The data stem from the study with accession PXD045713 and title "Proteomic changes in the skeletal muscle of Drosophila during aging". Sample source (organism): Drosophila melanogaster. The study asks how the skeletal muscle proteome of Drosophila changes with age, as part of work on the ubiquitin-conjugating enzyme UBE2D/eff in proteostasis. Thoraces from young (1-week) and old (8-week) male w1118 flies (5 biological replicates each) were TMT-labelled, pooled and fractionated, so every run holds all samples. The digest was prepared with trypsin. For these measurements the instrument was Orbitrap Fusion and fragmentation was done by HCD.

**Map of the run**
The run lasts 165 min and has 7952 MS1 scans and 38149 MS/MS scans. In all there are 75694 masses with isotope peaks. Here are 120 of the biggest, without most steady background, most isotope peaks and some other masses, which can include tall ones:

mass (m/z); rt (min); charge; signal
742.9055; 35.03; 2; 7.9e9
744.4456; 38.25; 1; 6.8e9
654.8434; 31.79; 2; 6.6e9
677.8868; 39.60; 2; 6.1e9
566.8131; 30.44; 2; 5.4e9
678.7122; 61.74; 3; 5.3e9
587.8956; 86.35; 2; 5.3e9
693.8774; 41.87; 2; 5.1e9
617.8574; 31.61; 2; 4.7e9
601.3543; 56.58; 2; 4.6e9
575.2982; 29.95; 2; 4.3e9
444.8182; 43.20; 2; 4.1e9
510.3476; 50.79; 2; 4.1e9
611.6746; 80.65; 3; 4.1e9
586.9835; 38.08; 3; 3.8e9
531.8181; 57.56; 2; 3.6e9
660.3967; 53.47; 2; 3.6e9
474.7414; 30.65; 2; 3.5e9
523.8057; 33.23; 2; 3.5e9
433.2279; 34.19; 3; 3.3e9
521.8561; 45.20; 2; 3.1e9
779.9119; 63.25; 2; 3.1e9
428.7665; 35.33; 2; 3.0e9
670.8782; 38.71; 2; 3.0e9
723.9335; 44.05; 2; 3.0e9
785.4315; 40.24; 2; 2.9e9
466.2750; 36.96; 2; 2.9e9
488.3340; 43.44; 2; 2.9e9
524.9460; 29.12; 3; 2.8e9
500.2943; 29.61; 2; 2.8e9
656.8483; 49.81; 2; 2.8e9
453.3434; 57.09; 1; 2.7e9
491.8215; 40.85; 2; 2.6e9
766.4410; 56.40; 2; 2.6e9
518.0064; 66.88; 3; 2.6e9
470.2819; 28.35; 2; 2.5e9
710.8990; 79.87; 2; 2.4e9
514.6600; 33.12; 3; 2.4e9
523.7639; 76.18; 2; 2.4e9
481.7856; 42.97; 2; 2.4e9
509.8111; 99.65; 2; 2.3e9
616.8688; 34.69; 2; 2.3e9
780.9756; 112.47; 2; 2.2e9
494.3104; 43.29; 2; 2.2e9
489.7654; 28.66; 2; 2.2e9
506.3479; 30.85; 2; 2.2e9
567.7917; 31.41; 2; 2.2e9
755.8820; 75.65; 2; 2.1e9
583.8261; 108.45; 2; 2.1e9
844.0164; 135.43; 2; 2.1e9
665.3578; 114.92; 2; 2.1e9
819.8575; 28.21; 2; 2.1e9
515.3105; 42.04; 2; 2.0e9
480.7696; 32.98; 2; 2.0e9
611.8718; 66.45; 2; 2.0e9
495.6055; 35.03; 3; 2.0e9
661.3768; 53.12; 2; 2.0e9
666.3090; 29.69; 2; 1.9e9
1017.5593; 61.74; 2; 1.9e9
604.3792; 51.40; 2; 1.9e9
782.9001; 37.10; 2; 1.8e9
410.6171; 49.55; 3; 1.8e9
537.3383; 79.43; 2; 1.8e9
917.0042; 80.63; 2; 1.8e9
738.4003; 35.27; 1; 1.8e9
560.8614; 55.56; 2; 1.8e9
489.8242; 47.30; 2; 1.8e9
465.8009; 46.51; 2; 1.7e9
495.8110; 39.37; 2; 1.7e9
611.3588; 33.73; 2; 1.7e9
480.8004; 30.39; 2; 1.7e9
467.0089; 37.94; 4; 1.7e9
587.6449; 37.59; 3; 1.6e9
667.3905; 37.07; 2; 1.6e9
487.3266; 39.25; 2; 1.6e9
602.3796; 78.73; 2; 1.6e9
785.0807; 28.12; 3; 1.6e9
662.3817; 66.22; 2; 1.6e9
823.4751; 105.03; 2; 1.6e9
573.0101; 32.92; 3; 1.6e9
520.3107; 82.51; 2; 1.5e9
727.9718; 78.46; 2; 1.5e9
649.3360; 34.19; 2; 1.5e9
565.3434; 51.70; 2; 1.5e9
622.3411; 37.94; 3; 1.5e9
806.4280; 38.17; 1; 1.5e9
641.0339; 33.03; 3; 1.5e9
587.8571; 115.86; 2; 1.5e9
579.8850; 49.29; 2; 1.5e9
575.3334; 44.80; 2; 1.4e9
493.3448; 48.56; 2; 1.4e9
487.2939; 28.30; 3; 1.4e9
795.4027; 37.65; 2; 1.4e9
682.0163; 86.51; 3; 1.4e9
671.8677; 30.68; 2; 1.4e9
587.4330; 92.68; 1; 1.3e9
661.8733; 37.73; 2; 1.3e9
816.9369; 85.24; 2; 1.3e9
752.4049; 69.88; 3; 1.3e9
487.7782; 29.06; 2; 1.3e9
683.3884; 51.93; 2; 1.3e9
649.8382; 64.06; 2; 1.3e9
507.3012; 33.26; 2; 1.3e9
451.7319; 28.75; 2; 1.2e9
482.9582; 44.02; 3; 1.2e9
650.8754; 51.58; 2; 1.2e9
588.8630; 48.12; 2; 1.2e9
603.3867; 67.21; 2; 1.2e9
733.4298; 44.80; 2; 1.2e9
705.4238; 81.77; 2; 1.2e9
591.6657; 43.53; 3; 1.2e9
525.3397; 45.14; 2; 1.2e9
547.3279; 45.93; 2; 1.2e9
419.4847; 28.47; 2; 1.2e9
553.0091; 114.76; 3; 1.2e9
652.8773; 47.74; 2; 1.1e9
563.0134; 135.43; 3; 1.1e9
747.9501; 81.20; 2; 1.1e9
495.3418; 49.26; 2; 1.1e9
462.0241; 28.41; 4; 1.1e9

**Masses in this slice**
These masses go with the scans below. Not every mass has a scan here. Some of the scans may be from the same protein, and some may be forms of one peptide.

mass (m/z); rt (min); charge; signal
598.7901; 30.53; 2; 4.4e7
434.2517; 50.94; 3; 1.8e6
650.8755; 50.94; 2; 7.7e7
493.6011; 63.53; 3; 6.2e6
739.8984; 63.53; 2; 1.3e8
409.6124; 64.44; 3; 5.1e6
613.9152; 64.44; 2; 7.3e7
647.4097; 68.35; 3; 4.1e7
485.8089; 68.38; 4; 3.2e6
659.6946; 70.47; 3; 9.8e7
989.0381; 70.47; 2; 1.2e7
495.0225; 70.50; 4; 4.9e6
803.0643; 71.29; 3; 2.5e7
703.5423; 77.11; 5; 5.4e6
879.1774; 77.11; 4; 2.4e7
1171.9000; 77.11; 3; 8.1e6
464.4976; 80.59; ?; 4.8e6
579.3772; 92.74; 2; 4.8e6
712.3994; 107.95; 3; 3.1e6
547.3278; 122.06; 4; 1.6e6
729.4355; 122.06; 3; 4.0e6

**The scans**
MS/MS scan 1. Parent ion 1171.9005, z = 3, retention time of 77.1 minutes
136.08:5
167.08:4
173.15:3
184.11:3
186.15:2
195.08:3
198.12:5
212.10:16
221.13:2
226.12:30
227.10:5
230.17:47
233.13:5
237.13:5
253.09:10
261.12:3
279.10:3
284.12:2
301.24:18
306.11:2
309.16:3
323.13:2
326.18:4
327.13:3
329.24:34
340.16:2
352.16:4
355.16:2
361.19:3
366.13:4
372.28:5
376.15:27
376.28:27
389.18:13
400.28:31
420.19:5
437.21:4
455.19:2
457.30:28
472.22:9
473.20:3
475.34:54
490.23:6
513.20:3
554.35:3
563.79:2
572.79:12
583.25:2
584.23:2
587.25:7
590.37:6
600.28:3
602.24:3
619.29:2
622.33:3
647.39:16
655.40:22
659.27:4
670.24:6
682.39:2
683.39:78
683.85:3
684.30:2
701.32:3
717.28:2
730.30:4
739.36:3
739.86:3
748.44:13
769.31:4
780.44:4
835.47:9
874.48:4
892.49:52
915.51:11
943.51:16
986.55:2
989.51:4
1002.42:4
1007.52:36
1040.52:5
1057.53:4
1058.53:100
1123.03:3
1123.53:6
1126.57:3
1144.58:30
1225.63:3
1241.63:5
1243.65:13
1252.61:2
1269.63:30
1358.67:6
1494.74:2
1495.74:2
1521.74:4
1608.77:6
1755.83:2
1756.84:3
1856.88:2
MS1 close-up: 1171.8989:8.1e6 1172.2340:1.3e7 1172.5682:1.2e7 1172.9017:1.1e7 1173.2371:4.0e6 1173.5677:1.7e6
Leading candidate: [+229.1629]-VAGPEPYDPNPQYTFSYDVHDGSTGDVK[+229.1629] (99%)
Peaks accounted for:
| m/z | ion |
|---|---|
| 136.08 | imm(Y) |
| 184.11 | internal-PN-CO |
| 198.12 | internal-PQ-CO |
| 212.10 | internal-PN |
| 226.12 | internal-PQ |
| 227.10 | internal-PE |
| 230.17 | cleaved tag |
| 233.13 | internal-PY-CO |
| 237.13 | internal-VH |
| 253.09 | internal-HD |
| 261.12 | internal-PY |
| 279.10 | internal-YD |
| 284.12 | internal-GPE |
| 301.24 | a1 |
| 309.16 | internal-PNP |
| 327.13 | internal-DPN |
| 329.24 | b1 |
| 340.16 | internal-NPQ |
| 352.16 | internal-DVH |
| 355.16 | internal-AGPE |
| 366.13 | internal-SYD |
| 372.28 | a2 |
| 376.15 | internal-PYD |
| 376.28 | y1 |
| 389.18 | internal-PQY |
| 400.28 | b2 |
| 437.21 | internal-PNPQ |
| 457.30 | b3 |
| 473.20 | internal-PYDP |
| 475.34 | y2 |
| 490.23 | internal-PQYT |
| 513.20 | internal-FSYD |
| 554.35 | b4 |
| 563.79 | y9-H2O++ |
| 572.79 | y9++ |
| 587.25 | internal-PYDPN |
| 590.37 | y3 |
| 600.28 | internal-PNPQY |
| 602.24 | internal-PEPYD |
| 622.33 | y10++ |
| 647.39 | y4 |
| 655.40 | a5 |
| 683.39 | b5 |
| 684.30 | internal-PYDPNP |
| 701.32 | internal-PNPQYT |
| 748.44 | y5 |
| 780.44 | b6 |
| 835.47 | y6 |
| 874.48 | y7-H2O |
| 892.49 | y7 |
| 915.51 | a7 |
| 943.51 | b7 |
| 989.51 | y8-H2O |
| 1007.52 | y8 |
| 1040.52 | b8-H2O |
| 1058.53 | b8 |
| 1123.03 | y18++ |
| 1123.53 | y18++ isotope |
| 1126.57 | y9-H2O |
| 1144.58 | y9 |
| 1225.63 | y10-H2O |
| 1241.63 | a10 |
| 1243.65 | y10 |
| 1252.61 | b10-NH3 |
| 1269.63 | b10 |
| 1358.67 | y11 |
| 1494.74 | b12 |
| 1495.74 | b12 isotope |
| 1521.74 | y12 |
| 1608.77 | y13 |
| 1755.83 | y14 |
| 1756.84 | y14 isotope |
| 1856.88 | y15 |

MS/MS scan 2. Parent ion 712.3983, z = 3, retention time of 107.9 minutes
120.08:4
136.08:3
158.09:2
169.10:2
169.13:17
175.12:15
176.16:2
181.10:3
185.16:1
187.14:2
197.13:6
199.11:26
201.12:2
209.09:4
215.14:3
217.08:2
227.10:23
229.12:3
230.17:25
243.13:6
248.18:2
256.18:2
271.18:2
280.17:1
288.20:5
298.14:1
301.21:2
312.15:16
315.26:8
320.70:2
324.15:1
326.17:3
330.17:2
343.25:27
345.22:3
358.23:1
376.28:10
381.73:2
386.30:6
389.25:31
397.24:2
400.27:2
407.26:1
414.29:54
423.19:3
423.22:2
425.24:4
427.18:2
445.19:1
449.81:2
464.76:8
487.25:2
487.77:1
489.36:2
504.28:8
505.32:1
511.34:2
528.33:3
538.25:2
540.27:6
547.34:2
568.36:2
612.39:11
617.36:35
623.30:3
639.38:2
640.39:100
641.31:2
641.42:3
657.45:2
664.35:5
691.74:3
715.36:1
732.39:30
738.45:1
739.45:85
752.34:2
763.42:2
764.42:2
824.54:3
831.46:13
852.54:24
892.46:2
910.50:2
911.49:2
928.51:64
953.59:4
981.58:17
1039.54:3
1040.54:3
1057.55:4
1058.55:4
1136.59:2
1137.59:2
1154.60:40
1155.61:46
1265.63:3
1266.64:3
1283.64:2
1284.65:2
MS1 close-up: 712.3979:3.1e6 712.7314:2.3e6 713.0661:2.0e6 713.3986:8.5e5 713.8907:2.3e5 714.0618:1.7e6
Leading candidate: [+229.1629]-LAPEVLEPEPVDIDTIR (99%)
Peaks accounted for:
| m/z | ion |
|---|---|
| 158.09 | y1-NH3 |
| 169.10 | internal-AP |
| 169.13 | internal-PV-CO |
| 175.12 | y1 |
| 187.14 | internal-TI-CO |
| 197.13 | internal-PV |
| 199.11 | internal-PE-CO |
| 201.12 | internal-EV-CO |
| 209.09 | internal-PE-H2O |
| 215.14 | internal-TI |
| 217.08 | internal-DT |
| 227.10 | internal-PE |
| 229.12 | internal-EV |
| 230.17 | cleaved tag |
| 243.13 | internal-LE |
| 271.18 | y2-NH3 |
| 288.20 | y2 |
| 298.14 | internal-APE |
| 312.15 | internal-PVD |
| 315.26 | a1 |
| 324.15 | internal-PEP |
| 326.17 | internal-PEV |
| 330.17 | internal-IDT |
| 343.25 | b1 |
| 386.30 | a2 |
| 389.25 | y3 |
| 414.29 | b2 |
| 423.22 | internal-PEPV |
| 425.24 | internal-PVDI |
| 445.19 | internal-DIDT |
| 464.76 | y8++ |
| 487.25 | y4-NH3 |
| 504.28 | y4 |
| 511.34 | b3 |
| 538.25 | internal-PEPVD |
| 540.27 | internal-PVDID |
| 612.39 | a4 |
| 617.36 | y5 |
| 640.39 | b4 |
| 641.31 | internal-PVDIDT |
| 715.36 | y6-NH3 |
| 732.39 | y6 |
| 739.45 | b5 |
| 824.54 | a6 |
| 831.46 | y7 |
| 852.54 | b6 |
| 910.50 | y8-H2O |
| 911.49 | y8-NH3 |
| 928.51 | y8 |
| 953.59 | a7 |
| 981.58 | b7 |
| 1039.54 | y9-H2O |
| 1040.54 | y9-H2O isotope |
| 1057.55 | y9 |
| 1058.55 | y9 isotope |
| 1136.59 | y10-H2O |
| 1137.59 | y10-H2O isotope |
| 1154.60 | y10 |
| 1155.61 | y10 isotope |
| 1265.63 | y11-H2O |
| 1266.64 | y11-H2O isotope |
| 1283.64 | y11 |
| 1284.65 | y11 isotope |

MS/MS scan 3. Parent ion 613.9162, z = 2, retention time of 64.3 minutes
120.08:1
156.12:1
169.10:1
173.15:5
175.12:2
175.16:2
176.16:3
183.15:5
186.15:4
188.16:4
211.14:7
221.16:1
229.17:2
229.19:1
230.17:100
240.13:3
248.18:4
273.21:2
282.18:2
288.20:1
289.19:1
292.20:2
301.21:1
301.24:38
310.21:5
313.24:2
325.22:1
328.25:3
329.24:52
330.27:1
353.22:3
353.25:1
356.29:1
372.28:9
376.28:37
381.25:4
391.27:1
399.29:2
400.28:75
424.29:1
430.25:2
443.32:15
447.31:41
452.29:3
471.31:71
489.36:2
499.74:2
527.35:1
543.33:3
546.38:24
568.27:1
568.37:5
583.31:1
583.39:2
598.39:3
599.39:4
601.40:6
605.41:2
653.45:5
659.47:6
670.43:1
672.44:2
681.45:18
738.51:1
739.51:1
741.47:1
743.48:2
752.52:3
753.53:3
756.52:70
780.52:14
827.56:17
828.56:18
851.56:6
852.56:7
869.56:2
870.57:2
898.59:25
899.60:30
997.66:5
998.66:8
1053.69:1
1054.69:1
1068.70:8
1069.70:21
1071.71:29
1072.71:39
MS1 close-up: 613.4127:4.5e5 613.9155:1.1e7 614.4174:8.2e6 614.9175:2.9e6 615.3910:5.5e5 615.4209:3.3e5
Leading candidate: [+229.1629]-VAAPLVAK[+229.1629] (99%)
Peaks accounted for:
| m/z | ion |
|---|---|
| 169.10 | internal-AP |
| 183.15 | internal-PL-CO |
| 211.14 | internal-PL |
| 230.17 | cleaved tag |
| 240.13 | internal-AAP |
| 282.18 | internal-APL |
| 301.24 | a1 |
| 310.21 | internal-PLV |
| 329.24 | b1 |
| 353.22 | internal-AAPL |
| 372.28 | a2 |
| 376.28 | y1 |
| 381.25 | internal-APLV |
| 400.28 | b2 |
| 443.32 | a3 |
| 447.31 | y2 |
| 471.31 | b3 |
| 546.38 | y3 |
| 568.37 | b4 |
| 653.45 | a5 |
| 659.47 | y4 |
| 681.45 | b5 |
| 752.52 | a6 |
| 756.52 | y5 |
| 780.52 | b6 |
| 827.56 | y6 |
| 828.56 | y6 isotope |
| 851.56 | b7 |
| 898.59 | y7 |

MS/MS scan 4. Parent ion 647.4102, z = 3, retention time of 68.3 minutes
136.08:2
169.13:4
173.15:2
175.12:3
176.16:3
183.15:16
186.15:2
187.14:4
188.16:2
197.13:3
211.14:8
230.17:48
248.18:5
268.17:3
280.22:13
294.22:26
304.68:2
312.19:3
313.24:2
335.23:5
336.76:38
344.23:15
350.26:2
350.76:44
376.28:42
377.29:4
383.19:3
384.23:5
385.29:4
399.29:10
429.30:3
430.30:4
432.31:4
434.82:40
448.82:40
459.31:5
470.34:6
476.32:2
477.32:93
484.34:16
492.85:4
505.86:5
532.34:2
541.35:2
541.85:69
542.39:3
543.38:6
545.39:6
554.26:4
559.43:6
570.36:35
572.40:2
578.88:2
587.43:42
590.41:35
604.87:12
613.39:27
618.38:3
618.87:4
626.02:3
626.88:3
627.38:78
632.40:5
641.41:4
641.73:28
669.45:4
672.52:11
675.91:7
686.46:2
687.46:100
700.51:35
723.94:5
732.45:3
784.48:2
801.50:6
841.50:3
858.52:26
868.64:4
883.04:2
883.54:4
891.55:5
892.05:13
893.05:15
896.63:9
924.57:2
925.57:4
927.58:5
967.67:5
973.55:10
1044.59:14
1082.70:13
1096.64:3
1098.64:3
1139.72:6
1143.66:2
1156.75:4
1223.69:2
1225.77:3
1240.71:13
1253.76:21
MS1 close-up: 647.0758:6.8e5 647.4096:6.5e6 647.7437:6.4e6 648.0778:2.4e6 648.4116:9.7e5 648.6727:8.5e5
Leading candidate: [+229.1629]-K[+229.1629]IPVADGNPLTK[+229.1629] (99%)
Peaks accounted for:
| m/z | ion |
|---|---|
| 169.13 | internal-PV-CO |
| 183.15 | internal-IP-CO |
| 197.13 | internal-PV |
| 211.14 | internal-IP |
| 230.17 | cleaved tag |
| 268.17 | internal-PVA |
| 294.22 | b1++ |
| 312.19 | internal-PLT |
| 335.23 | y4-H2O++ |
| 344.23 | y4++ |
| 350.76 | b2++ |
| 376.28 | y1 |
| 383.19 | internal-PVAD |
| 399.29 | b3++ |
| 448.82 | b4++ |
| 459.31 | y2-H2O |
| 477.32 | y2 |
| 484.34 | b5++ |
| 541.85 | b6++ |
| 554.26 | internal-PVADGN |
| 559.43 | a1 |
| 570.36 | b7++ |
| 572.40 | y3-H2O |
| 587.43 | b1 |
| 590.41 | y3 |
| 618.38 | b8-H2O++ |
| 618.87 | b8-NH3++ |
| 627.38 | b8++ |
| 641.41 | p-H2O+++ |
| 641.73 | p-NH3+++ |
| 669.45 | y4-H2O |
| 672.52 | a2 |
| 675.91 | b9++ |
| 687.46 | y4 |
| 700.51 | b2 |
| 723.94 | b10-NH3++ |
| 732.45 | b10++ |
| 784.48 | y5-NH3 |
| 801.50 | y5 |
| 841.50 | y6-NH3 |
| 858.52 | y6 |
| 868.64 | a4 |
| 896.63 | b4 |
| 967.67 | b5 |
| 973.55 | y7 |
| 1044.59 | y8 |
| 1082.70 | b6 |
| 1139.72 | b7 |
| 1143.66 | y9 |
| 1223.69 | y10-NH3 |
| 1225.77 | a8 |
| 1240.71 | y10 |
| 1253.76 | b8 |

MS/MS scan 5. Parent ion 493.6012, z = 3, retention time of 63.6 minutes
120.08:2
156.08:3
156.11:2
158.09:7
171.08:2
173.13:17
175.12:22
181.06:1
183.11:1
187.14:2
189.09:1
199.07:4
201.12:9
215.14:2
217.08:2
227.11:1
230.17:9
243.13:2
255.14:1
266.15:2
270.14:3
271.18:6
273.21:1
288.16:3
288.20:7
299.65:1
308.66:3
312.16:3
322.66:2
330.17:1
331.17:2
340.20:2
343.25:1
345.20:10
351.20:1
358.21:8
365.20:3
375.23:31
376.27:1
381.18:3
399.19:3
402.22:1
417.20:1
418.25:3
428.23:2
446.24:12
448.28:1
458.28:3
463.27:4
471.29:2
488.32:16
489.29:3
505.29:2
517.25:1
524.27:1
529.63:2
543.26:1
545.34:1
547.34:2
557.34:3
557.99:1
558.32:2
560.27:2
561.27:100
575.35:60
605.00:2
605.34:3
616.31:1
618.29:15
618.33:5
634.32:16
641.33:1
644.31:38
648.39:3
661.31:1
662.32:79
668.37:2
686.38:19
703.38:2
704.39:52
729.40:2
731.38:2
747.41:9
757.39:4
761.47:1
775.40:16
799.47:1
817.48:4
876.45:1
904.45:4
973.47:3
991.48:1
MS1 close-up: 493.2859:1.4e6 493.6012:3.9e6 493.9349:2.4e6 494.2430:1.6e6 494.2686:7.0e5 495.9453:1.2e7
Leading candidate: [+229.1629]-DTDTLESLSLR (99%)
Peaks accounted for:
| m/z | ion |
|---|---|
| 158.09 | y1-NH3 |
| 173.13 | internal-SL-CO |
| 175.12 | y1 |
| 183.11 | internal-SL-H2O |
| 187.14 | internal-TL-CO |
| 189.09 | internal-TD-CO |
| 199.07 | internal-TD-H2O |
| 201.12 | internal-SL |
| 215.14 | internal-TL |
| 217.08 | internal-TD |
| 230.17 | cleaved tag |
| 243.13 | internal-LE |
| 270.14 | internal-SLS-H2O |
| 271.18 | y2-NH3 |
| 288.16 | internal-SLS |
| 288.20 | y2 |
| 312.16 | internal-DTL-H2O |
| 330.17 | internal-DTL |
| 345.20 | b1 |
| 358.21 | y3-NH3 |
| 375.23 | y3 |
| 417.20 | internal-ESLS |
| 418.25 | a2 |
| 428.23 | b2-H2O |
| 446.24 | b2 |
| 471.29 | y4-NH3 |
| 488.32 | y4 |
| 543.26 | b3-H2O |
| 557.34 | y5-H2O |
| 558.32 | y5-NH3 |
| 561.27 | b3 |
| 575.35 | y5 |
| 634.32 | a4 |
| 644.31 | b4-H2O |
| 662.32 | b4 |
| 686.38 | y6-H2O |
| 704.39 | y6 |
| 747.41 | a5 |
| 757.39 | b5-H2O |
| 775.40 | b5 |
| 799.47 | y7-H2O |
| 817.48 | y7 |
| 876.45 | a6 |
| 904.45 | b6 |
| 973.47 | b7-H2O |
| 991.48 | b7 |

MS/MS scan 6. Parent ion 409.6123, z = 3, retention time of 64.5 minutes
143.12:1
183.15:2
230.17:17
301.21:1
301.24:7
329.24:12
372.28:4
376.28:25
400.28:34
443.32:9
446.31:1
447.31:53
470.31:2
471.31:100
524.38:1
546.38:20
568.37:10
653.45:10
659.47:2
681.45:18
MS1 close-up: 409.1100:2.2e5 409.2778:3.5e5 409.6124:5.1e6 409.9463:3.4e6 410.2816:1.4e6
Same neutral mass as scan 3, at another charge and at about the same time. Recurring here: scan 3's b2, b3, b4, b5, y1, y2, y3 and y4.
Leading candidate: [+229.1629]-VAAPLVAK[+229.1629] (99%)
Peaks accounted for:
| m/z | ion |
|---|---|
| 230.17 | cleaved tag |
| 301.24 | a1 |
| 329.24 | b1 |
| 372.28 | a2 |
| 376.28 | y1 |
| 400.28 | b2 |
| 443.32 | a3 |
| 447.31 | y2 |
| 471.31 | b3 |
| 546.38 | y3 |
| 568.37 | b4 |
| 653.45 | a5 |
| 659.47 | y4 |
| 681.45 | b5 |

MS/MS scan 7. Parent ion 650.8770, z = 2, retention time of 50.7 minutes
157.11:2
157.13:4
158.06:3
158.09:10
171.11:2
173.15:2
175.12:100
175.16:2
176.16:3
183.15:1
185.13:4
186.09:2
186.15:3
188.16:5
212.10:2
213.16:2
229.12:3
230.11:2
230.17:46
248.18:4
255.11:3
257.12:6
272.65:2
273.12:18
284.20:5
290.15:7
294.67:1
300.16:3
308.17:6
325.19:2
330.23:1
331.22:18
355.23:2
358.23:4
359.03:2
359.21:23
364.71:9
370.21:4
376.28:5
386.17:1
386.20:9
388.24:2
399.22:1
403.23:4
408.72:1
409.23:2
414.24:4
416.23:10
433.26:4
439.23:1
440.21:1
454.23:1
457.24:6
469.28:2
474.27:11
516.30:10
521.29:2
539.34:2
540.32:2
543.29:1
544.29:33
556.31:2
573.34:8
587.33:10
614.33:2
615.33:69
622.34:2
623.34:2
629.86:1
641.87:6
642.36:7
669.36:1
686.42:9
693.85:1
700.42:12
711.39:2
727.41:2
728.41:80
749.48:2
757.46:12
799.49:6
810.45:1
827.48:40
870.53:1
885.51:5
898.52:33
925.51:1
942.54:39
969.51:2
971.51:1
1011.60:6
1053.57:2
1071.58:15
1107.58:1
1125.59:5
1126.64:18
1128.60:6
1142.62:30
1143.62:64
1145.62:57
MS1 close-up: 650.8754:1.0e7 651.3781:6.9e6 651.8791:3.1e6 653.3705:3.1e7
Leading candidate: [+229.1629]-EGQALVALDR (99%)
Peaks accounted for:
| m/z | ion |
|---|---|
| 157.11 | y1-H2O |
| 157.13 | internal-AL-CO |
| 158.09 | y1-NH3 |
| 171.11 | internal-VA |
| 175.12 | y1 |
| 185.13 | internal-AL |
| 186.09 | internal-GQ |
| 213.16 | internal-LV |
| 229.12 | internal-LD |
| 230.17 | cleaved tag |
| 257.12 | internal-GQA |
| 273.12 | y2-NH3 |
| 284.20 | internal-ALV |
| 290.15 | y2 |
| 300.16 | internal-ALD |
| 331.22 | a1 |
| 355.23 | internal-ALVA |
| 359.21 | b1 |
| 370.21 | internal-GQAL |
| 386.20 | y3-NH3 |
| 388.24 | a2 |
| 399.22 | internal-VALD |
| 403.23 | y3 |
| 416.23 | b2 |
| 457.24 | y4-NH3 |
| 474.27 | y4 |
| 516.30 | a3 |
| 544.29 | b3 |
| 556.31 | y5-NH3 |
| 573.34 | y5 |
| 587.33 | a4 |
| 615.33 | b4 |
| 641.87 | p-H2O++ |
| 642.36 | p-NH3++ |
| 686.42 | y6 |
| 700.42 | a5 |
| 711.39 | b5-NH3 |
| 728.41 | b5 |
| 757.46 | y7 |
| 799.49 | a6 |
| 810.45 | b6-NH3 |
| 827.48 | b6 |
| 870.53 | a7 |
| 885.51 | y8 |
| 898.52 | b7 |
| 925.51 | y9-NH3 |
| 942.54 | y9 |
| 1011.60 | b8 |
| 1126.64 | b9 |

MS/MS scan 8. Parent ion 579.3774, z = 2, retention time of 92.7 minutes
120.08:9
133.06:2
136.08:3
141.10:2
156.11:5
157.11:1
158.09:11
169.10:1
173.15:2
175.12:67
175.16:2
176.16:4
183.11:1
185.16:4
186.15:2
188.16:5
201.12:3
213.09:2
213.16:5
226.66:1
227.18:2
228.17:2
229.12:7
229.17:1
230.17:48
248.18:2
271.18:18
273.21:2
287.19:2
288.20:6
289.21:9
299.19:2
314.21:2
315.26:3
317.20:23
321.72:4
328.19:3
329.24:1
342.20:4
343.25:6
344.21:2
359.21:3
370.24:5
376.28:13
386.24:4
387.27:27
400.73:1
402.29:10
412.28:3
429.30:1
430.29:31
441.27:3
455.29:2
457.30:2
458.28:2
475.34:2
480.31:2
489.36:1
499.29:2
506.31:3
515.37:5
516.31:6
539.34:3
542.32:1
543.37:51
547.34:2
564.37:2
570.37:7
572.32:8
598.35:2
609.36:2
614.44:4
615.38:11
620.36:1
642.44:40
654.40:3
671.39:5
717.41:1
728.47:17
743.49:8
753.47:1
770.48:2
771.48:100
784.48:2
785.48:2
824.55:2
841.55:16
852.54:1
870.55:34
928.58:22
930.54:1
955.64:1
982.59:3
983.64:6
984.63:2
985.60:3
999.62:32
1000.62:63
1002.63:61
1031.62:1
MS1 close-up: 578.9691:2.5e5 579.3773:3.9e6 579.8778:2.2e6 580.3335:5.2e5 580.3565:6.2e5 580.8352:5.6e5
Leading candidate: [+229.1629]-SIIVEVLR (99%)
Peaks accounted for:
| m/z | ion |
|---|---|
| 157.11 | y1-H2O |
| 158.09 | y1-NH3 |
| 175.12 | y1 |
| 185.16 | internal-IV-CO |
| 201.12 | internal-VE-CO |
| 213.16 | internal-IV |
| 227.18 | internal-II |
| 229.12 | internal-VE |
| 230.17 | cleaved tag |
| 271.18 | y2-NH3 |
| 288.20 | y2 |
| 289.21 | a1 |
| 299.19 | y5-H2O++ |
| 317.20 | b1 |
| 328.19 | internal-VEV |
| 342.20 | internal-IVE |
| 370.24 | y3-NH3 |
| 387.27 | y3 |
| 402.29 | a2 |
| 412.28 | b2-H2O |
| 430.29 | b2 |
| 441.27 | internal-IVEV |
| 455.29 | internal-IIVE |
| 499.29 | y4-NH3 |
| 515.37 | a3 |
| 516.31 | y4 |
| 543.37 | b3 |
| 570.37 | p-H2O++ |
| 598.35 | y5-NH3 |
| 614.44 | a4 |
| 615.38 | y5 |
| 642.44 | b4 |
| 728.47 | y6 |
| 743.49 | a5 |
| 753.47 | b5-H2O |
| 771.48 | b5 |
| 841.55 | y7 |
| 852.54 | b6-H2O |
| 870.55 | b6 |
| 955.64 | a7 |
| 983.64 | b7 |

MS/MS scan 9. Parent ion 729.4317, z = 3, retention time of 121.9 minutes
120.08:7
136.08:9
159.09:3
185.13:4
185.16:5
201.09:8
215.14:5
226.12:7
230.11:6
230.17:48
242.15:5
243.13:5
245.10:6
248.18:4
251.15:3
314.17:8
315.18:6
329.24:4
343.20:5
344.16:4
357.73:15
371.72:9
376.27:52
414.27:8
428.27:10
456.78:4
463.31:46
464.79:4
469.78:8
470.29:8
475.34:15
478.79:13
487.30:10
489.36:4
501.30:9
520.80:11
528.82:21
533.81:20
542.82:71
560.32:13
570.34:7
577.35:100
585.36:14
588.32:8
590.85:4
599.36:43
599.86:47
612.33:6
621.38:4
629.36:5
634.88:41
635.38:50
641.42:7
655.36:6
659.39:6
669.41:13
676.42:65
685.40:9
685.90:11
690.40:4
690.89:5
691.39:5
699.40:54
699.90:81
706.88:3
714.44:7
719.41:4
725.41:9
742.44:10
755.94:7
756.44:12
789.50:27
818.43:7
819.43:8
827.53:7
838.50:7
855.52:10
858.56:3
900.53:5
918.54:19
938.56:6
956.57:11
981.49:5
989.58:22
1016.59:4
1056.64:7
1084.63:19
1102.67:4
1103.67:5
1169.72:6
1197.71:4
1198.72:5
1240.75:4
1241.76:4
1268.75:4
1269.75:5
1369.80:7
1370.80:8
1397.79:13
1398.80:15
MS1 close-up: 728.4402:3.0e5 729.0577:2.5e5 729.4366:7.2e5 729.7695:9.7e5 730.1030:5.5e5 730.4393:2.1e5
Leading candidate: [+229.1629]-RDQIITQLAELVNSK[+229.1629] (99%)
Peaks accounted for:
| m/z | ion |
|---|---|
| 185.13 | internal-LA |
| 201.09 | internal-AE |
| 215.14 | internal-IT |
| 230.11 | internal-TQ |
| 230.17 | cleaved tag |
| 242.15 | b2-H2O++ |
| 243.13 | internal-EL |
| 251.15 | b2++ |
| 314.17 | internal-LAE |
| 315.18 | b3++ |
| 343.20 | internal-ITQ |
| 371.72 | b4++ |
| 376.27 | y1 |
| 428.27 | b5++ |
| 463.31 | y2 |
| 469.78 | b6-H2O++ |
| 470.29 | b6-H2O++ isotope |
| 478.79 | b6++ |
| 501.30 | b2 |
| 533.81 | b7-H2O++ |
| 542.82 | b7++ |
| 560.32 | y3-NH3 |
| 577.35 | y3 |
| 590.85 | b8-NH3++ |
| 599.36 | b8++ |
| 599.86 | b8++ isotope |
| 612.33 | b3-NH3 |
| 629.36 | b3 |
| 634.88 | b9++ |
| 635.38 | b9++ isotope |
| 659.39 | y4-NH3 |
| 676.42 | y4 |
| 690.40 | b10-H2O++ |
| 690.89 | b10-NH3++ |
| 691.39 | b10-NH3++ isotope |
| 699.40 | b10++ |
| 699.90 | b10++ isotope |
| 714.44 | a4 |
| 725.41 | b4-NH3 |
| 742.44 | b4 |
| 755.94 | b11++ |
| 756.44 | b11++ isotope |
| 789.50 | y5 |
| 827.53 | a5 |
| 838.50 | b5-NH3 |
| 855.52 | b5 |
| 900.53 | y6-H2O |
| 918.54 | y6 |
| 938.56 | b6-H2O |
| 956.57 | b6 |
| 989.58 | y7 |
| 1056.64 | a7 |
| 1084.63 | b7 |
| 1102.67 | y8 |
| 1103.67 | y8 isotope |
| 1169.72 | a8 |
| 1197.71 | b8 |
| 1198.72 | b8 isotope |
| 1240.75 | a9 |
| 1241.76 | a9 isotope |
| 1268.75 | b9 |
| 1269.75 | b9 isotope |
| 1369.80 | a10 |
| 1370.80 | a10 isotope |
| 1397.79 | b10 |
| 1398.80 | b10 isotope |

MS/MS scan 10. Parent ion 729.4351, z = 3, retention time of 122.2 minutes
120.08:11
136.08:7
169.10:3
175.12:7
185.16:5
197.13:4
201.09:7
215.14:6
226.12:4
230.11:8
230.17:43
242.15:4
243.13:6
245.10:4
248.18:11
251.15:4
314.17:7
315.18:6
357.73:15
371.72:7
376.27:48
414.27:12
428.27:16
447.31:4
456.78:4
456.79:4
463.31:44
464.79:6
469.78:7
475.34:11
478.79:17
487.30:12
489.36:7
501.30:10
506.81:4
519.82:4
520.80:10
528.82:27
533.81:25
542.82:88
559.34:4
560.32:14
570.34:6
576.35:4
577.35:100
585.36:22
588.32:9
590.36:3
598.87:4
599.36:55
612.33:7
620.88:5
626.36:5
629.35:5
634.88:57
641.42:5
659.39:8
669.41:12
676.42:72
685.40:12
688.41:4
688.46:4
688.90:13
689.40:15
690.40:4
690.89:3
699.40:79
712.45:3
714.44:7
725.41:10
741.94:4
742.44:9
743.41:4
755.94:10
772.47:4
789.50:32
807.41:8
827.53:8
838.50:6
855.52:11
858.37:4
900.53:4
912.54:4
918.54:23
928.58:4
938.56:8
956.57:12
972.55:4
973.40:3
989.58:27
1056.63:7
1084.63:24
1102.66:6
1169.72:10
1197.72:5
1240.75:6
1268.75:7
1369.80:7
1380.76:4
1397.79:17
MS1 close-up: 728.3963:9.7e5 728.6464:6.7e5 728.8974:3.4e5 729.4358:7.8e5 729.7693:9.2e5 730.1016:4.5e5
Same precursor as scan 9 and at about the same time. The peaks in common include that scan's y1, y2, y3, y4, y5, y6, y7 and y8.
Leading candidate: [+229.1629]-RDQIITQLAELVNSK[+229.1629] (99%)
Peaks accounted for:
| m/z | ion |
|---|---|
| 197.13 | internal-IT-H2O |
| 201.09 | internal-AE |
| 215.14 | internal-IT |
| 230.11 | internal-TQ |
| 230.17 | cleaved tag |
| 242.15 | b2-H2O++ |
| 243.13 | internal-EL |
| 251.15 | b2++ |
| 314.17 | internal-LAE |
| 315.18 | b3++ |
| 371.72 | b4++ |
| 376.27 | y1 |
| 428.27 | b5++ |
| 463.31 | y2 |
| 469.78 | b6-H2O++ |
| 478.79 | b6++ |
| 501.30 | b2 |
| 533.81 | b7-H2O++ |
| 542.82 | b7++ |
| 559.34 | y3-H2O |
| 560.32 | y3-NH3 |
| 577.35 | y3 |
| 590.36 | b8-H2O++ |
| 599.36 | b8++ |
| 612.33 | b3-NH3 |
| 626.36 | b9-NH3++ |
| 629.35 | b3 |
| 634.88 | b9++ |
| 659.39 | y4-NH3 |
| 676.42 | y4 |
| 690.40 | b10-H2O++ |
| 690.89 | b10-NH3++ |
| 699.40 | b10++ |
| 714.44 | a4 |
| 725.41 | b4-NH3 |
| 742.44 | b4 |
| 755.94 | b11++ |
| 772.47 | y5-NH3 |
| 789.50 | y5 |
| 827.53 | a5 |
| 838.50 | b5-NH3 |
| 855.52 | b5 |
| 900.53 | y6-H2O |
| 918.54 | y6 |
| 928.58 | a6 |
| 938.56 | b6-H2O |
| 956.57 | b6 |
| 972.55 | y7-NH3 |
| 989.58 | y7 |
| 1056.63 | a7 |
| 1084.63 | b7 |
| 1102.66 | y8 |
| 1169.72 | a8 |
| 1197.72 | b8 |
| 1240.75 | a9 |
| 1268.75 | b9 |
| 1369.80 | a10 |
| 1380.76 | b10-NH3 |
| 1397.79 | b10 |

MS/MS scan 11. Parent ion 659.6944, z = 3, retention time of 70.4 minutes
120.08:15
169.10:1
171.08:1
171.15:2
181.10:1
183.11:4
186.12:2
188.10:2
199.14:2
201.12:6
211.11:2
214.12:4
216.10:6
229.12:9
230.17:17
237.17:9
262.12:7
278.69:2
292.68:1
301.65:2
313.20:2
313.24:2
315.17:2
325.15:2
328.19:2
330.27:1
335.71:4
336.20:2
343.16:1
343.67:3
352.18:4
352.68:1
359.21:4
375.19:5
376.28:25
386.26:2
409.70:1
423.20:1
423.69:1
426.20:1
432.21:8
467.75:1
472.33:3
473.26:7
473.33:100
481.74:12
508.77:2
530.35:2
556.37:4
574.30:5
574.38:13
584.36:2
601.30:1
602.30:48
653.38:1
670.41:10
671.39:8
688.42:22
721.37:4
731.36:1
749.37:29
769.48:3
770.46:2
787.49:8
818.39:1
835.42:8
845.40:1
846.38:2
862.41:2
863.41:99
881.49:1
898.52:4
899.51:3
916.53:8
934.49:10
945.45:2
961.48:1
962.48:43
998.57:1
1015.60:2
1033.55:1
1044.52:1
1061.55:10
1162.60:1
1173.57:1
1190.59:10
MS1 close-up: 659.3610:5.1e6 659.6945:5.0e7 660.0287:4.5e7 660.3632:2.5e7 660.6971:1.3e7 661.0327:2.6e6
Leading candidate: [+229.1629]-ENEFNVVEVNTPK[+229.1629] (99%)
Peaks accounted for:
| m/z | ion |
|---|---|
| 120.08 | imm(F) |
| 171.15 | internal-VV-CO |
| 186.12 | internal-NV-CO |
| 188.10 | internal-NT-CO |
| 199.14 | internal-VV |
| 201.12 | internal-VE-CO |
| 211.11 | internal-VE-H2O |
| 214.12 | internal-NV |
| 216.10 | internal-NT |
| 229.12 | internal-VE |
| 230.17 | cleaved tag |
| 237.17 | y2++ |
| 262.12 | internal-FN |
| 278.69 | y3-H2O++ |
| 315.17 | internal-VNT |
| 325.15 | internal-EVN-H2O |
| 328.19 | internal-VVE |
| 335.71 | y4-H2O++ |
| 336.20 | y4-NH3++ |
| 343.16 | internal-EVN |
| 359.21 | b1 |
| 376.28 | y1 |
| 473.26 | b2 |
| 473.33 | y2 |
| 556.37 | y3-H2O |
| 574.30 | a3 |
| 574.38 | y3 |
| 602.30 | b3 |
| 670.41 | y4-H2O |
| 671.39 | y4-NH3 |
| 688.42 | y4 |
| 721.37 | a4 |
| 731.36 | b4-H2O |
| 749.37 | b4 |
| 769.48 | y5-H2O |
| 770.46 | y5-NH3 |
| 787.49 | y5 |
| 835.42 | a5 |
| 845.40 | b5-H2O |
| 846.38 | b5-NH3 |
| 863.41 | b5 |
| 898.52 | y6-H2O |
| 899.51 | y6-NH3 |
| 916.53 | y6 |
| 934.49 | a6 |
| 945.45 | b6-NH3 |
| 962.48 | b6 |
| 998.57 | y7-NH3 |
| 1015.60 | y7 |
| 1033.55 | a7 |
| 1044.52 | b7-NH3 |
| 1061.55 | b7 |
| 1162.60 | a8 |
| 1173.57 | b8-NH3 |
| 1190.59 | b8 |

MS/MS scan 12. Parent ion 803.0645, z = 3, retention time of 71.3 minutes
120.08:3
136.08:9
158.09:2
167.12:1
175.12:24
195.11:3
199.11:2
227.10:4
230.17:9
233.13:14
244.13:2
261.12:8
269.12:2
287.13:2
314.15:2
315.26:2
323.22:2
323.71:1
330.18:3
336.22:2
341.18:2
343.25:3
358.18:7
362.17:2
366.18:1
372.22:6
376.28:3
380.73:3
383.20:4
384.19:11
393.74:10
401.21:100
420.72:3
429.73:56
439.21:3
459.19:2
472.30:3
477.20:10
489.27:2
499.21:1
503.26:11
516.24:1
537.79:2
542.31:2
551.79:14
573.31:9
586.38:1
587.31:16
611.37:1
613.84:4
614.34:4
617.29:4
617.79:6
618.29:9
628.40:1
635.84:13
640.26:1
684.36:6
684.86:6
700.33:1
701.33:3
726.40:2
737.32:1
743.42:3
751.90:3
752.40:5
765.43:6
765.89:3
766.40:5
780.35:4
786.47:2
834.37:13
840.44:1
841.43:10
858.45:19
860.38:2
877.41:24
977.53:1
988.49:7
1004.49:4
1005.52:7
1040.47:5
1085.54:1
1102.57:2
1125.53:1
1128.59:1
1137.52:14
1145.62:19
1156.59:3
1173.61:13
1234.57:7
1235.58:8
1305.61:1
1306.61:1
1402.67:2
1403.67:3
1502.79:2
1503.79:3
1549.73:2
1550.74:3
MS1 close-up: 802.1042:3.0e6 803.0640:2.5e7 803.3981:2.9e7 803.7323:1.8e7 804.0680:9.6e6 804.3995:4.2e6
Leading candidate: [+229.1629]-IERDDFPAPPYPYTDPER (99%)
Peaks accounted for:
| m/z | ion |
|---|---|
| 120.08 | imm(F) |
| 136.08 | imm(Y) |
| 158.09 | y1-NH3 |
| 167.12 | internal-PP-CO |
| 175.12 | y1 |
| 195.11 | internal-PP |
| 199.11 | internal-PE-CO |
| 227.10 | internal-PE |
| 230.17 | cleaved tag |
| 233.13 | internal-PY-CO |
| 261.12 | internal-PY |
| 287.13 | y2-NH3 |
| 315.26 | a1 |
| 343.25 | b1 |
| 358.18 | internal-PPY |
| 362.17 | internal-PYT |
| 372.22 | b4++ |
| 383.20 | y3-H2O |
| 384.19 | y3-NH3 |
| 401.21 | y3 |
| 420.72 | b5-H2O++ |
| 429.73 | b5++ |
| 439.21 | y7++ |
| 472.30 | b2 |
| 477.20 | internal-PYTD |
| 499.21 | y4-NH3 |
| 503.26 | b6++ |
| 516.24 | y4 |
| 551.79 | b7++ |
| 587.31 | b8++ |
| 611.37 | b3-NH3 |
| 617.29 | y5 |
| 617.79 | y10++ |
| 618.29 | internal-PPYPY |
| 628.40 | b3 |
| 635.84 | b9++ |
| 684.36 | b10++ |
| 684.86 | b10++ isotope |
| 726.40 | b4-NH3 |
| 737.32 | internal-PYPYTD |
| 743.42 | b4 |
| 765.89 | b11++ |
| 766.40 | b11++ isotope |
| 780.35 | y6 |
| 840.44 | b5-H2O |
| 841.43 | b5-NH3 |
| 858.45 | b5 |
| 860.38 | y7-NH3 |
| 877.41 | y7 |
| 977.53 | a6 |
| 988.49 | b6-NH3 |
| 1005.52 | b6 |
| 1040.47 | y8 |
| 1085.54 | b7-NH3 |
| 1102.57 | b7 |
| 1137.52 | y9 |
| 1145.62 | a8 |
| 1156.59 | b8-NH3 |
| 1173.61 | b8 |
| 1234.57 | y10 |
| 1235.58 | y10 isotope |
| 1305.61 | y11 |
| 1306.61 | y11 isotope |
| 1402.67 | y12 |
| 1403.67 | y12 isotope |
| 1549.73 | y13 |
| 1550.74 | y13 isotope |

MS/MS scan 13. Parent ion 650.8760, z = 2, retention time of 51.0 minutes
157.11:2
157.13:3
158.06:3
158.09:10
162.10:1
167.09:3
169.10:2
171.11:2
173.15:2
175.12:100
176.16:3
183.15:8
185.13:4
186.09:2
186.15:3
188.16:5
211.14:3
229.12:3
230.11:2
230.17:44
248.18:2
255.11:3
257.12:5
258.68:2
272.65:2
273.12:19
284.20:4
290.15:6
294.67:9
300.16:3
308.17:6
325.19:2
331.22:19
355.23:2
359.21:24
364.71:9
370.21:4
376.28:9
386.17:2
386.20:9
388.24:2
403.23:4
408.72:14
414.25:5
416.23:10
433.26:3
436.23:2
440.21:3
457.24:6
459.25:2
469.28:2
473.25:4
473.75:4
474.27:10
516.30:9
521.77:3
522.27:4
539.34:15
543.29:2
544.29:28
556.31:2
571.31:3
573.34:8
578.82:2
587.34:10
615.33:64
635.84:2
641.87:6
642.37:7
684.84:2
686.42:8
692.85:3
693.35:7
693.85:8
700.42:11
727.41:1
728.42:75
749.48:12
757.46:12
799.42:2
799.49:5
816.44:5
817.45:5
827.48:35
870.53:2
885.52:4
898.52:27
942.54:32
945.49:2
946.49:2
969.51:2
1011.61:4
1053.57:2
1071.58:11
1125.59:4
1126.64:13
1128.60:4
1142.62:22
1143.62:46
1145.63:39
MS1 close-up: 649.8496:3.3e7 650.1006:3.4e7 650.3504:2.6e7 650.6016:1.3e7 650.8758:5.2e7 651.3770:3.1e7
The same precursor as scan 7 and at about the same time. Recurring here: that scan's y2, y3, y4, y5, y6, y7, y8 and y9.
Leading candidate: [+229.1629]-EGQALVALDR (99%)
Peaks accounted for:
| m/z | ion |
|---|---|
| 157.11 | y1-H2O |
| 157.13 | internal-AL-CO |
| 158.09 | y1-NH3 |
| 171.11 | internal-VA |
| 175.12 | y1 |
| 185.13 | internal-AL |
| 186.09 | internal-GQ |
| 229.12 | internal-LD |
| 230.17 | cleaved tag |
| 257.12 | internal-GQA |
| 273.12 | y2-NH3 |
| 284.20 | internal-ALV |
| 290.15 | y2 |
| 300.16 | internal-ALD |
| 331.22 | a1 |
| 355.23 | internal-ALVA |
| 359.21 | b1 |
| 370.21 | internal-GQAL |
| 386.20 | y3-NH3 |
| 388.24 | a2 |
| 403.23 | y3 |
| 416.23 | b2 |
| 457.24 | y4-NH3 |
| 474.27 | y4 |
| 516.30 | a3 |
| 544.29 | b3 |
| 556.31 | y5-NH3 |
| 573.34 | y5 |
| 587.34 | a4 |
| 615.33 | b4 |
| 641.87 | p-H2O++ |
| 642.37 | p-NH3++ |
| 686.42 | y6 |
| 700.42 | a5 |
| 728.42 | b5 |
| 757.46 | y7 |
| 799.49 | a6 |
| 827.48 | b6 |
| 870.53 | a7 |
| 885.52 | y8 |
| 898.52 | b7 |
| 942.54 | y9 |
| 1011.61 | b8 |
| 1126.64 | b9 |

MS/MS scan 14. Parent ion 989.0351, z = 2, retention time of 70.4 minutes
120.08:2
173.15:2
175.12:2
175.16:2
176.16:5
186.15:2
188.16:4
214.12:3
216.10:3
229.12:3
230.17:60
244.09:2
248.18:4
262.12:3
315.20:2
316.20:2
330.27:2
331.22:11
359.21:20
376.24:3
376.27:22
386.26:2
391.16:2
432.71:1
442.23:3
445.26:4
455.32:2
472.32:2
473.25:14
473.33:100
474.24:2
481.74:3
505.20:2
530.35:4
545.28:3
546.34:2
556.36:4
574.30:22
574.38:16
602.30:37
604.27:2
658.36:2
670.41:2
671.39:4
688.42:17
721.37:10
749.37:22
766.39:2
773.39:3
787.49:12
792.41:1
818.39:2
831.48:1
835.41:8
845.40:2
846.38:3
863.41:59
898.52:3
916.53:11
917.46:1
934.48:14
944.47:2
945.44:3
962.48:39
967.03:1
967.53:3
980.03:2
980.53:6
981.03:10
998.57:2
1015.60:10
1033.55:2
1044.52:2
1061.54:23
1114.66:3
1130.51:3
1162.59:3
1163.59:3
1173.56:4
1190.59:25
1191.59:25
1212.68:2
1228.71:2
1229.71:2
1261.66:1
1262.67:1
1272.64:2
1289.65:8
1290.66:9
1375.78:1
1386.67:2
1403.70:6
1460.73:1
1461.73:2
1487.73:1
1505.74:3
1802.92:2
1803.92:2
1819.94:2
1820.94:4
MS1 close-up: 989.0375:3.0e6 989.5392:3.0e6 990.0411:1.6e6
The same neutral mass as scan 11, at another charge and at about the same time. The peaks in common include scan 11's b8, y1, y2, y3, y4, y5, y6 and y7.
Leading candidate: [+229.1629]-ENEFNVVEVNTPK[+229.1629] (99%)
Peaks accounted for:
| m/z | ion |
|---|---|
| 120.08 | imm(F) |
| 214.12 | internal-NV |
| 216.10 | internal-NT |
| 229.12 | internal-VE |
| 230.17 | cleaved tag |
| 244.09 | internal-NE |
| 262.12 | internal-FN |
| 331.22 | a1 |
| 359.21 | b1 |
| 376.27 | y1 |
| 391.16 | internal-NEF |
| 442.23 | internal-NVVE |
| 445.26 | a2 |
| 455.32 | y2-H2O |
| 473.25 | b2 |
| 473.33 | y2 |
| 505.20 | internal-NEFN |
| 556.36 | y3-H2O |
| 574.30 | a3 |
| 574.38 | y3 |
| 602.30 | b3 |
| 670.41 | y4-H2O |
| 671.39 | y4-NH3 |
| 688.42 | y4 |
| 721.37 | a4 |
| 749.37 | b4 |
| 787.49 | y5 |
| 835.41 | a5 |
| 845.40 | b5-H2O |
| 846.38 | b5-NH3 |
| 863.41 | b5 |
| 898.52 | y6-H2O |
| 916.53 | y6 |
| 934.48 | a6 |
| 944.47 | b6-H2O |
| 962.48 | b6 |
| 980.03 | p-H2O++ |
| 980.53 | p-NH3++ |
| 981.03 | p-NH3++ isotope |
| 998.57 | y7-NH3 |
| 1015.60 | y7 |
| 1033.55 | a7 |
| 1044.52 | b7-NH3 |
| 1061.54 | b7 |
| 1114.66 | y8 |
| 1162.59 | a8 |
| 1163.59 | a8 isotope |
| 1173.56 | b8-NH3 |
| 1190.59 | b8 |
| 1191.59 | b8 isotope |
| 1228.71 | y9 |
| 1229.71 | y9 isotope |
| 1261.66 | a9 |
| 1262.67 | a9 isotope |
| 1272.64 | b9-NH3 |
| 1289.65 | b9 |
| 1290.66 | b9 isotope |
| 1375.78 | y10 |
| 1386.67 | b10-NH3 |
| 1403.70 | b10 |

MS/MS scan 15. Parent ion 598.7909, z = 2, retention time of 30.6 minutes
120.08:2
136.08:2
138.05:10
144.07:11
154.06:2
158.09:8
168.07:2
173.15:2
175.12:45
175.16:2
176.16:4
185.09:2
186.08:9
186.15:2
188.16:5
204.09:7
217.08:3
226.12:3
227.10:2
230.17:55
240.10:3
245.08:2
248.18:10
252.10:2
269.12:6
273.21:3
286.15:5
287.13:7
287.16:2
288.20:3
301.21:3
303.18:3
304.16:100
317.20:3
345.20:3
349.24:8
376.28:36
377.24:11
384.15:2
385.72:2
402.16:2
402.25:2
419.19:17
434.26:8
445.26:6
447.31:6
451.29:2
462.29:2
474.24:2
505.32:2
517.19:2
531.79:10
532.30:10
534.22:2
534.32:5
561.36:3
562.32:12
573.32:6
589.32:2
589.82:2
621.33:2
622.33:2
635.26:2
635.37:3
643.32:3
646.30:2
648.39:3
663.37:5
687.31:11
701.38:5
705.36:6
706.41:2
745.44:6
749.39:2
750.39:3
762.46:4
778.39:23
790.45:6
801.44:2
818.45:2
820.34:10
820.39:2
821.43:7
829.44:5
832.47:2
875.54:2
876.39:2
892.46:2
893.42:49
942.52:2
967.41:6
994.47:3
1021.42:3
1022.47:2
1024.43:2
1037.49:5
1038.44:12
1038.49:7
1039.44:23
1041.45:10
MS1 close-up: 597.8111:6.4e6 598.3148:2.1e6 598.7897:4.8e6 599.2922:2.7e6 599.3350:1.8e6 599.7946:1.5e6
Leading candidate: [+229.1629]-FGQTDDER (99%)
Peaks accounted for:
| m/z | ion |
|---|---|
| 120.08 | imm(F) |
| 158.09 | y1-NH3 |
| 175.12 | y1 |
| 217.08 | internal-TD |
| 230.17 | cleaved tag |
| 245.08 | internal-DE |
| 286.15 | y2-H2O |
| 287.13 | y2-NH3 |
| 304.16 | y2 |
| 349.24 | a1 |
| 377.24 | b1 |
| 402.16 | y3-NH3 |
| 419.19 | y3 |
| 434.26 | b2 |
| 517.19 | y4-NH3 |
| 534.22 | y4 |
| 534.32 | a3 |
| 562.32 | b3 |
| 635.26 | y5 |
| 635.37 | a4 |
| 663.37 | b4 |
| 778.39 | b5 |
| 820.34 | y7 |
| 876.39 | b6-NH3 |
| 893.42 | b6 |

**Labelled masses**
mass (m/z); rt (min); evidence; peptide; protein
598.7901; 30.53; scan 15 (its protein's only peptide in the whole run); [+229.1629]-FGQTDDER; Ance-3 (rests on one peptide)
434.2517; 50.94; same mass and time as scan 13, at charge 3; [+229.1629]-EGQALVALDR; Unc-115a
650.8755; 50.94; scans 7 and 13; [+229.1629]-EGQALVALDR; Unc-115a
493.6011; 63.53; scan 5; [+229.1629]-DTDTLESLSLR; Tecr
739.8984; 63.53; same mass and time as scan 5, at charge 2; [+229.1629]-DTDTLESLSLR; Tecr
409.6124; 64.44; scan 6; [+229.1629]-VAAPLVAK[+229.1629]; Cpr64Aa
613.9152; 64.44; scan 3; [+229.1629]-VAAPLVAK[+229.1629]; Cpr64Aa
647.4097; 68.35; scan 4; [+229.1629]-K[+229.1629]IPVADGNPLTK[+229.1629]; Tecr
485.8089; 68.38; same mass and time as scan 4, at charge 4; [+229.1629]-K[+229.1629]IPVADGNPLTK[+229.1629]; Tecr
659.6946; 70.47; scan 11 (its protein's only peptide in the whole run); [+229.1629]-ENEFNVVEVNTPK[+229.1629]; Nlp (rests on one peptide)
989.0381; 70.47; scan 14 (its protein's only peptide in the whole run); [+229.1629]-ENEFNVVEVNTPK[+229.1629]; Nlp (rests on one peptide)
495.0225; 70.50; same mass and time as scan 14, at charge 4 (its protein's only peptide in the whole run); [+229.1629]-ENEFNVVEVNTPK[+229.1629]; Nlp (rests on one peptide)
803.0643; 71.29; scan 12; [+229.1629]-IERDDFPAPPYPYTDPER; Unc-115a
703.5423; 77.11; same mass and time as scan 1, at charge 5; [+229.1629]-VAGPEPYDPNPQYTFSYDVHDGSTGDVK[+229.1629]; Cpr64Aa
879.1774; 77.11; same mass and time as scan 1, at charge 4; [+229.1629]-VAGPEPYDPNPQYTFSYDVHDGSTGDVK[+229.1629]; Cpr64Aa
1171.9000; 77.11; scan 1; [+229.1629]-VAGPEPYDPNPQYTFSYDVHDGSTGDVK[+229.1629]; Cpr64Aa
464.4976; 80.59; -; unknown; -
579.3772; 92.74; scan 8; [+229.1629]-SIIVEVLR; CG15014
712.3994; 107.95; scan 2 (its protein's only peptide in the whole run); [+229.1629]-LAPEVLEPEPVDIDTIR; TfIIEalpha (rests on one peptide)
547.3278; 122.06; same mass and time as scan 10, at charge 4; [+229.1629]-RDQIITQLAELVNSK[+229.1629]; CG15014
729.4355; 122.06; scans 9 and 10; [+229.1629]-RDQIITQLAELVNSK[+229.1629]; CG15014

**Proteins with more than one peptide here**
- Scans 1, 3 and 6: 2 peptides of Cuticular protein 64Aa (Cpr64Aa, Q9VZG2). These scans cover residues 40-75 of its 192 residues.
- Scans 4 and 5: 2 peptides of very-long-chain enoyl-CoA reductase (Tecr, Q95R45). These scans cover residues 63-73 and 225-236 of its 306 residues.
- Scans 7, 12 and 13: 2 peptides of Uncoordinated 115a, isoform B (Unc-115a, E1JIH3). These scans cover residues 220-229 and 517-534 of its 844 residues.
- Scans 8, 9 and 10: 2 peptides of THUMP domain-containing protein 1 homolog (CG15014, Q9VZD8). These scans cover residues 216-230 and 244-251 of its 324 residues.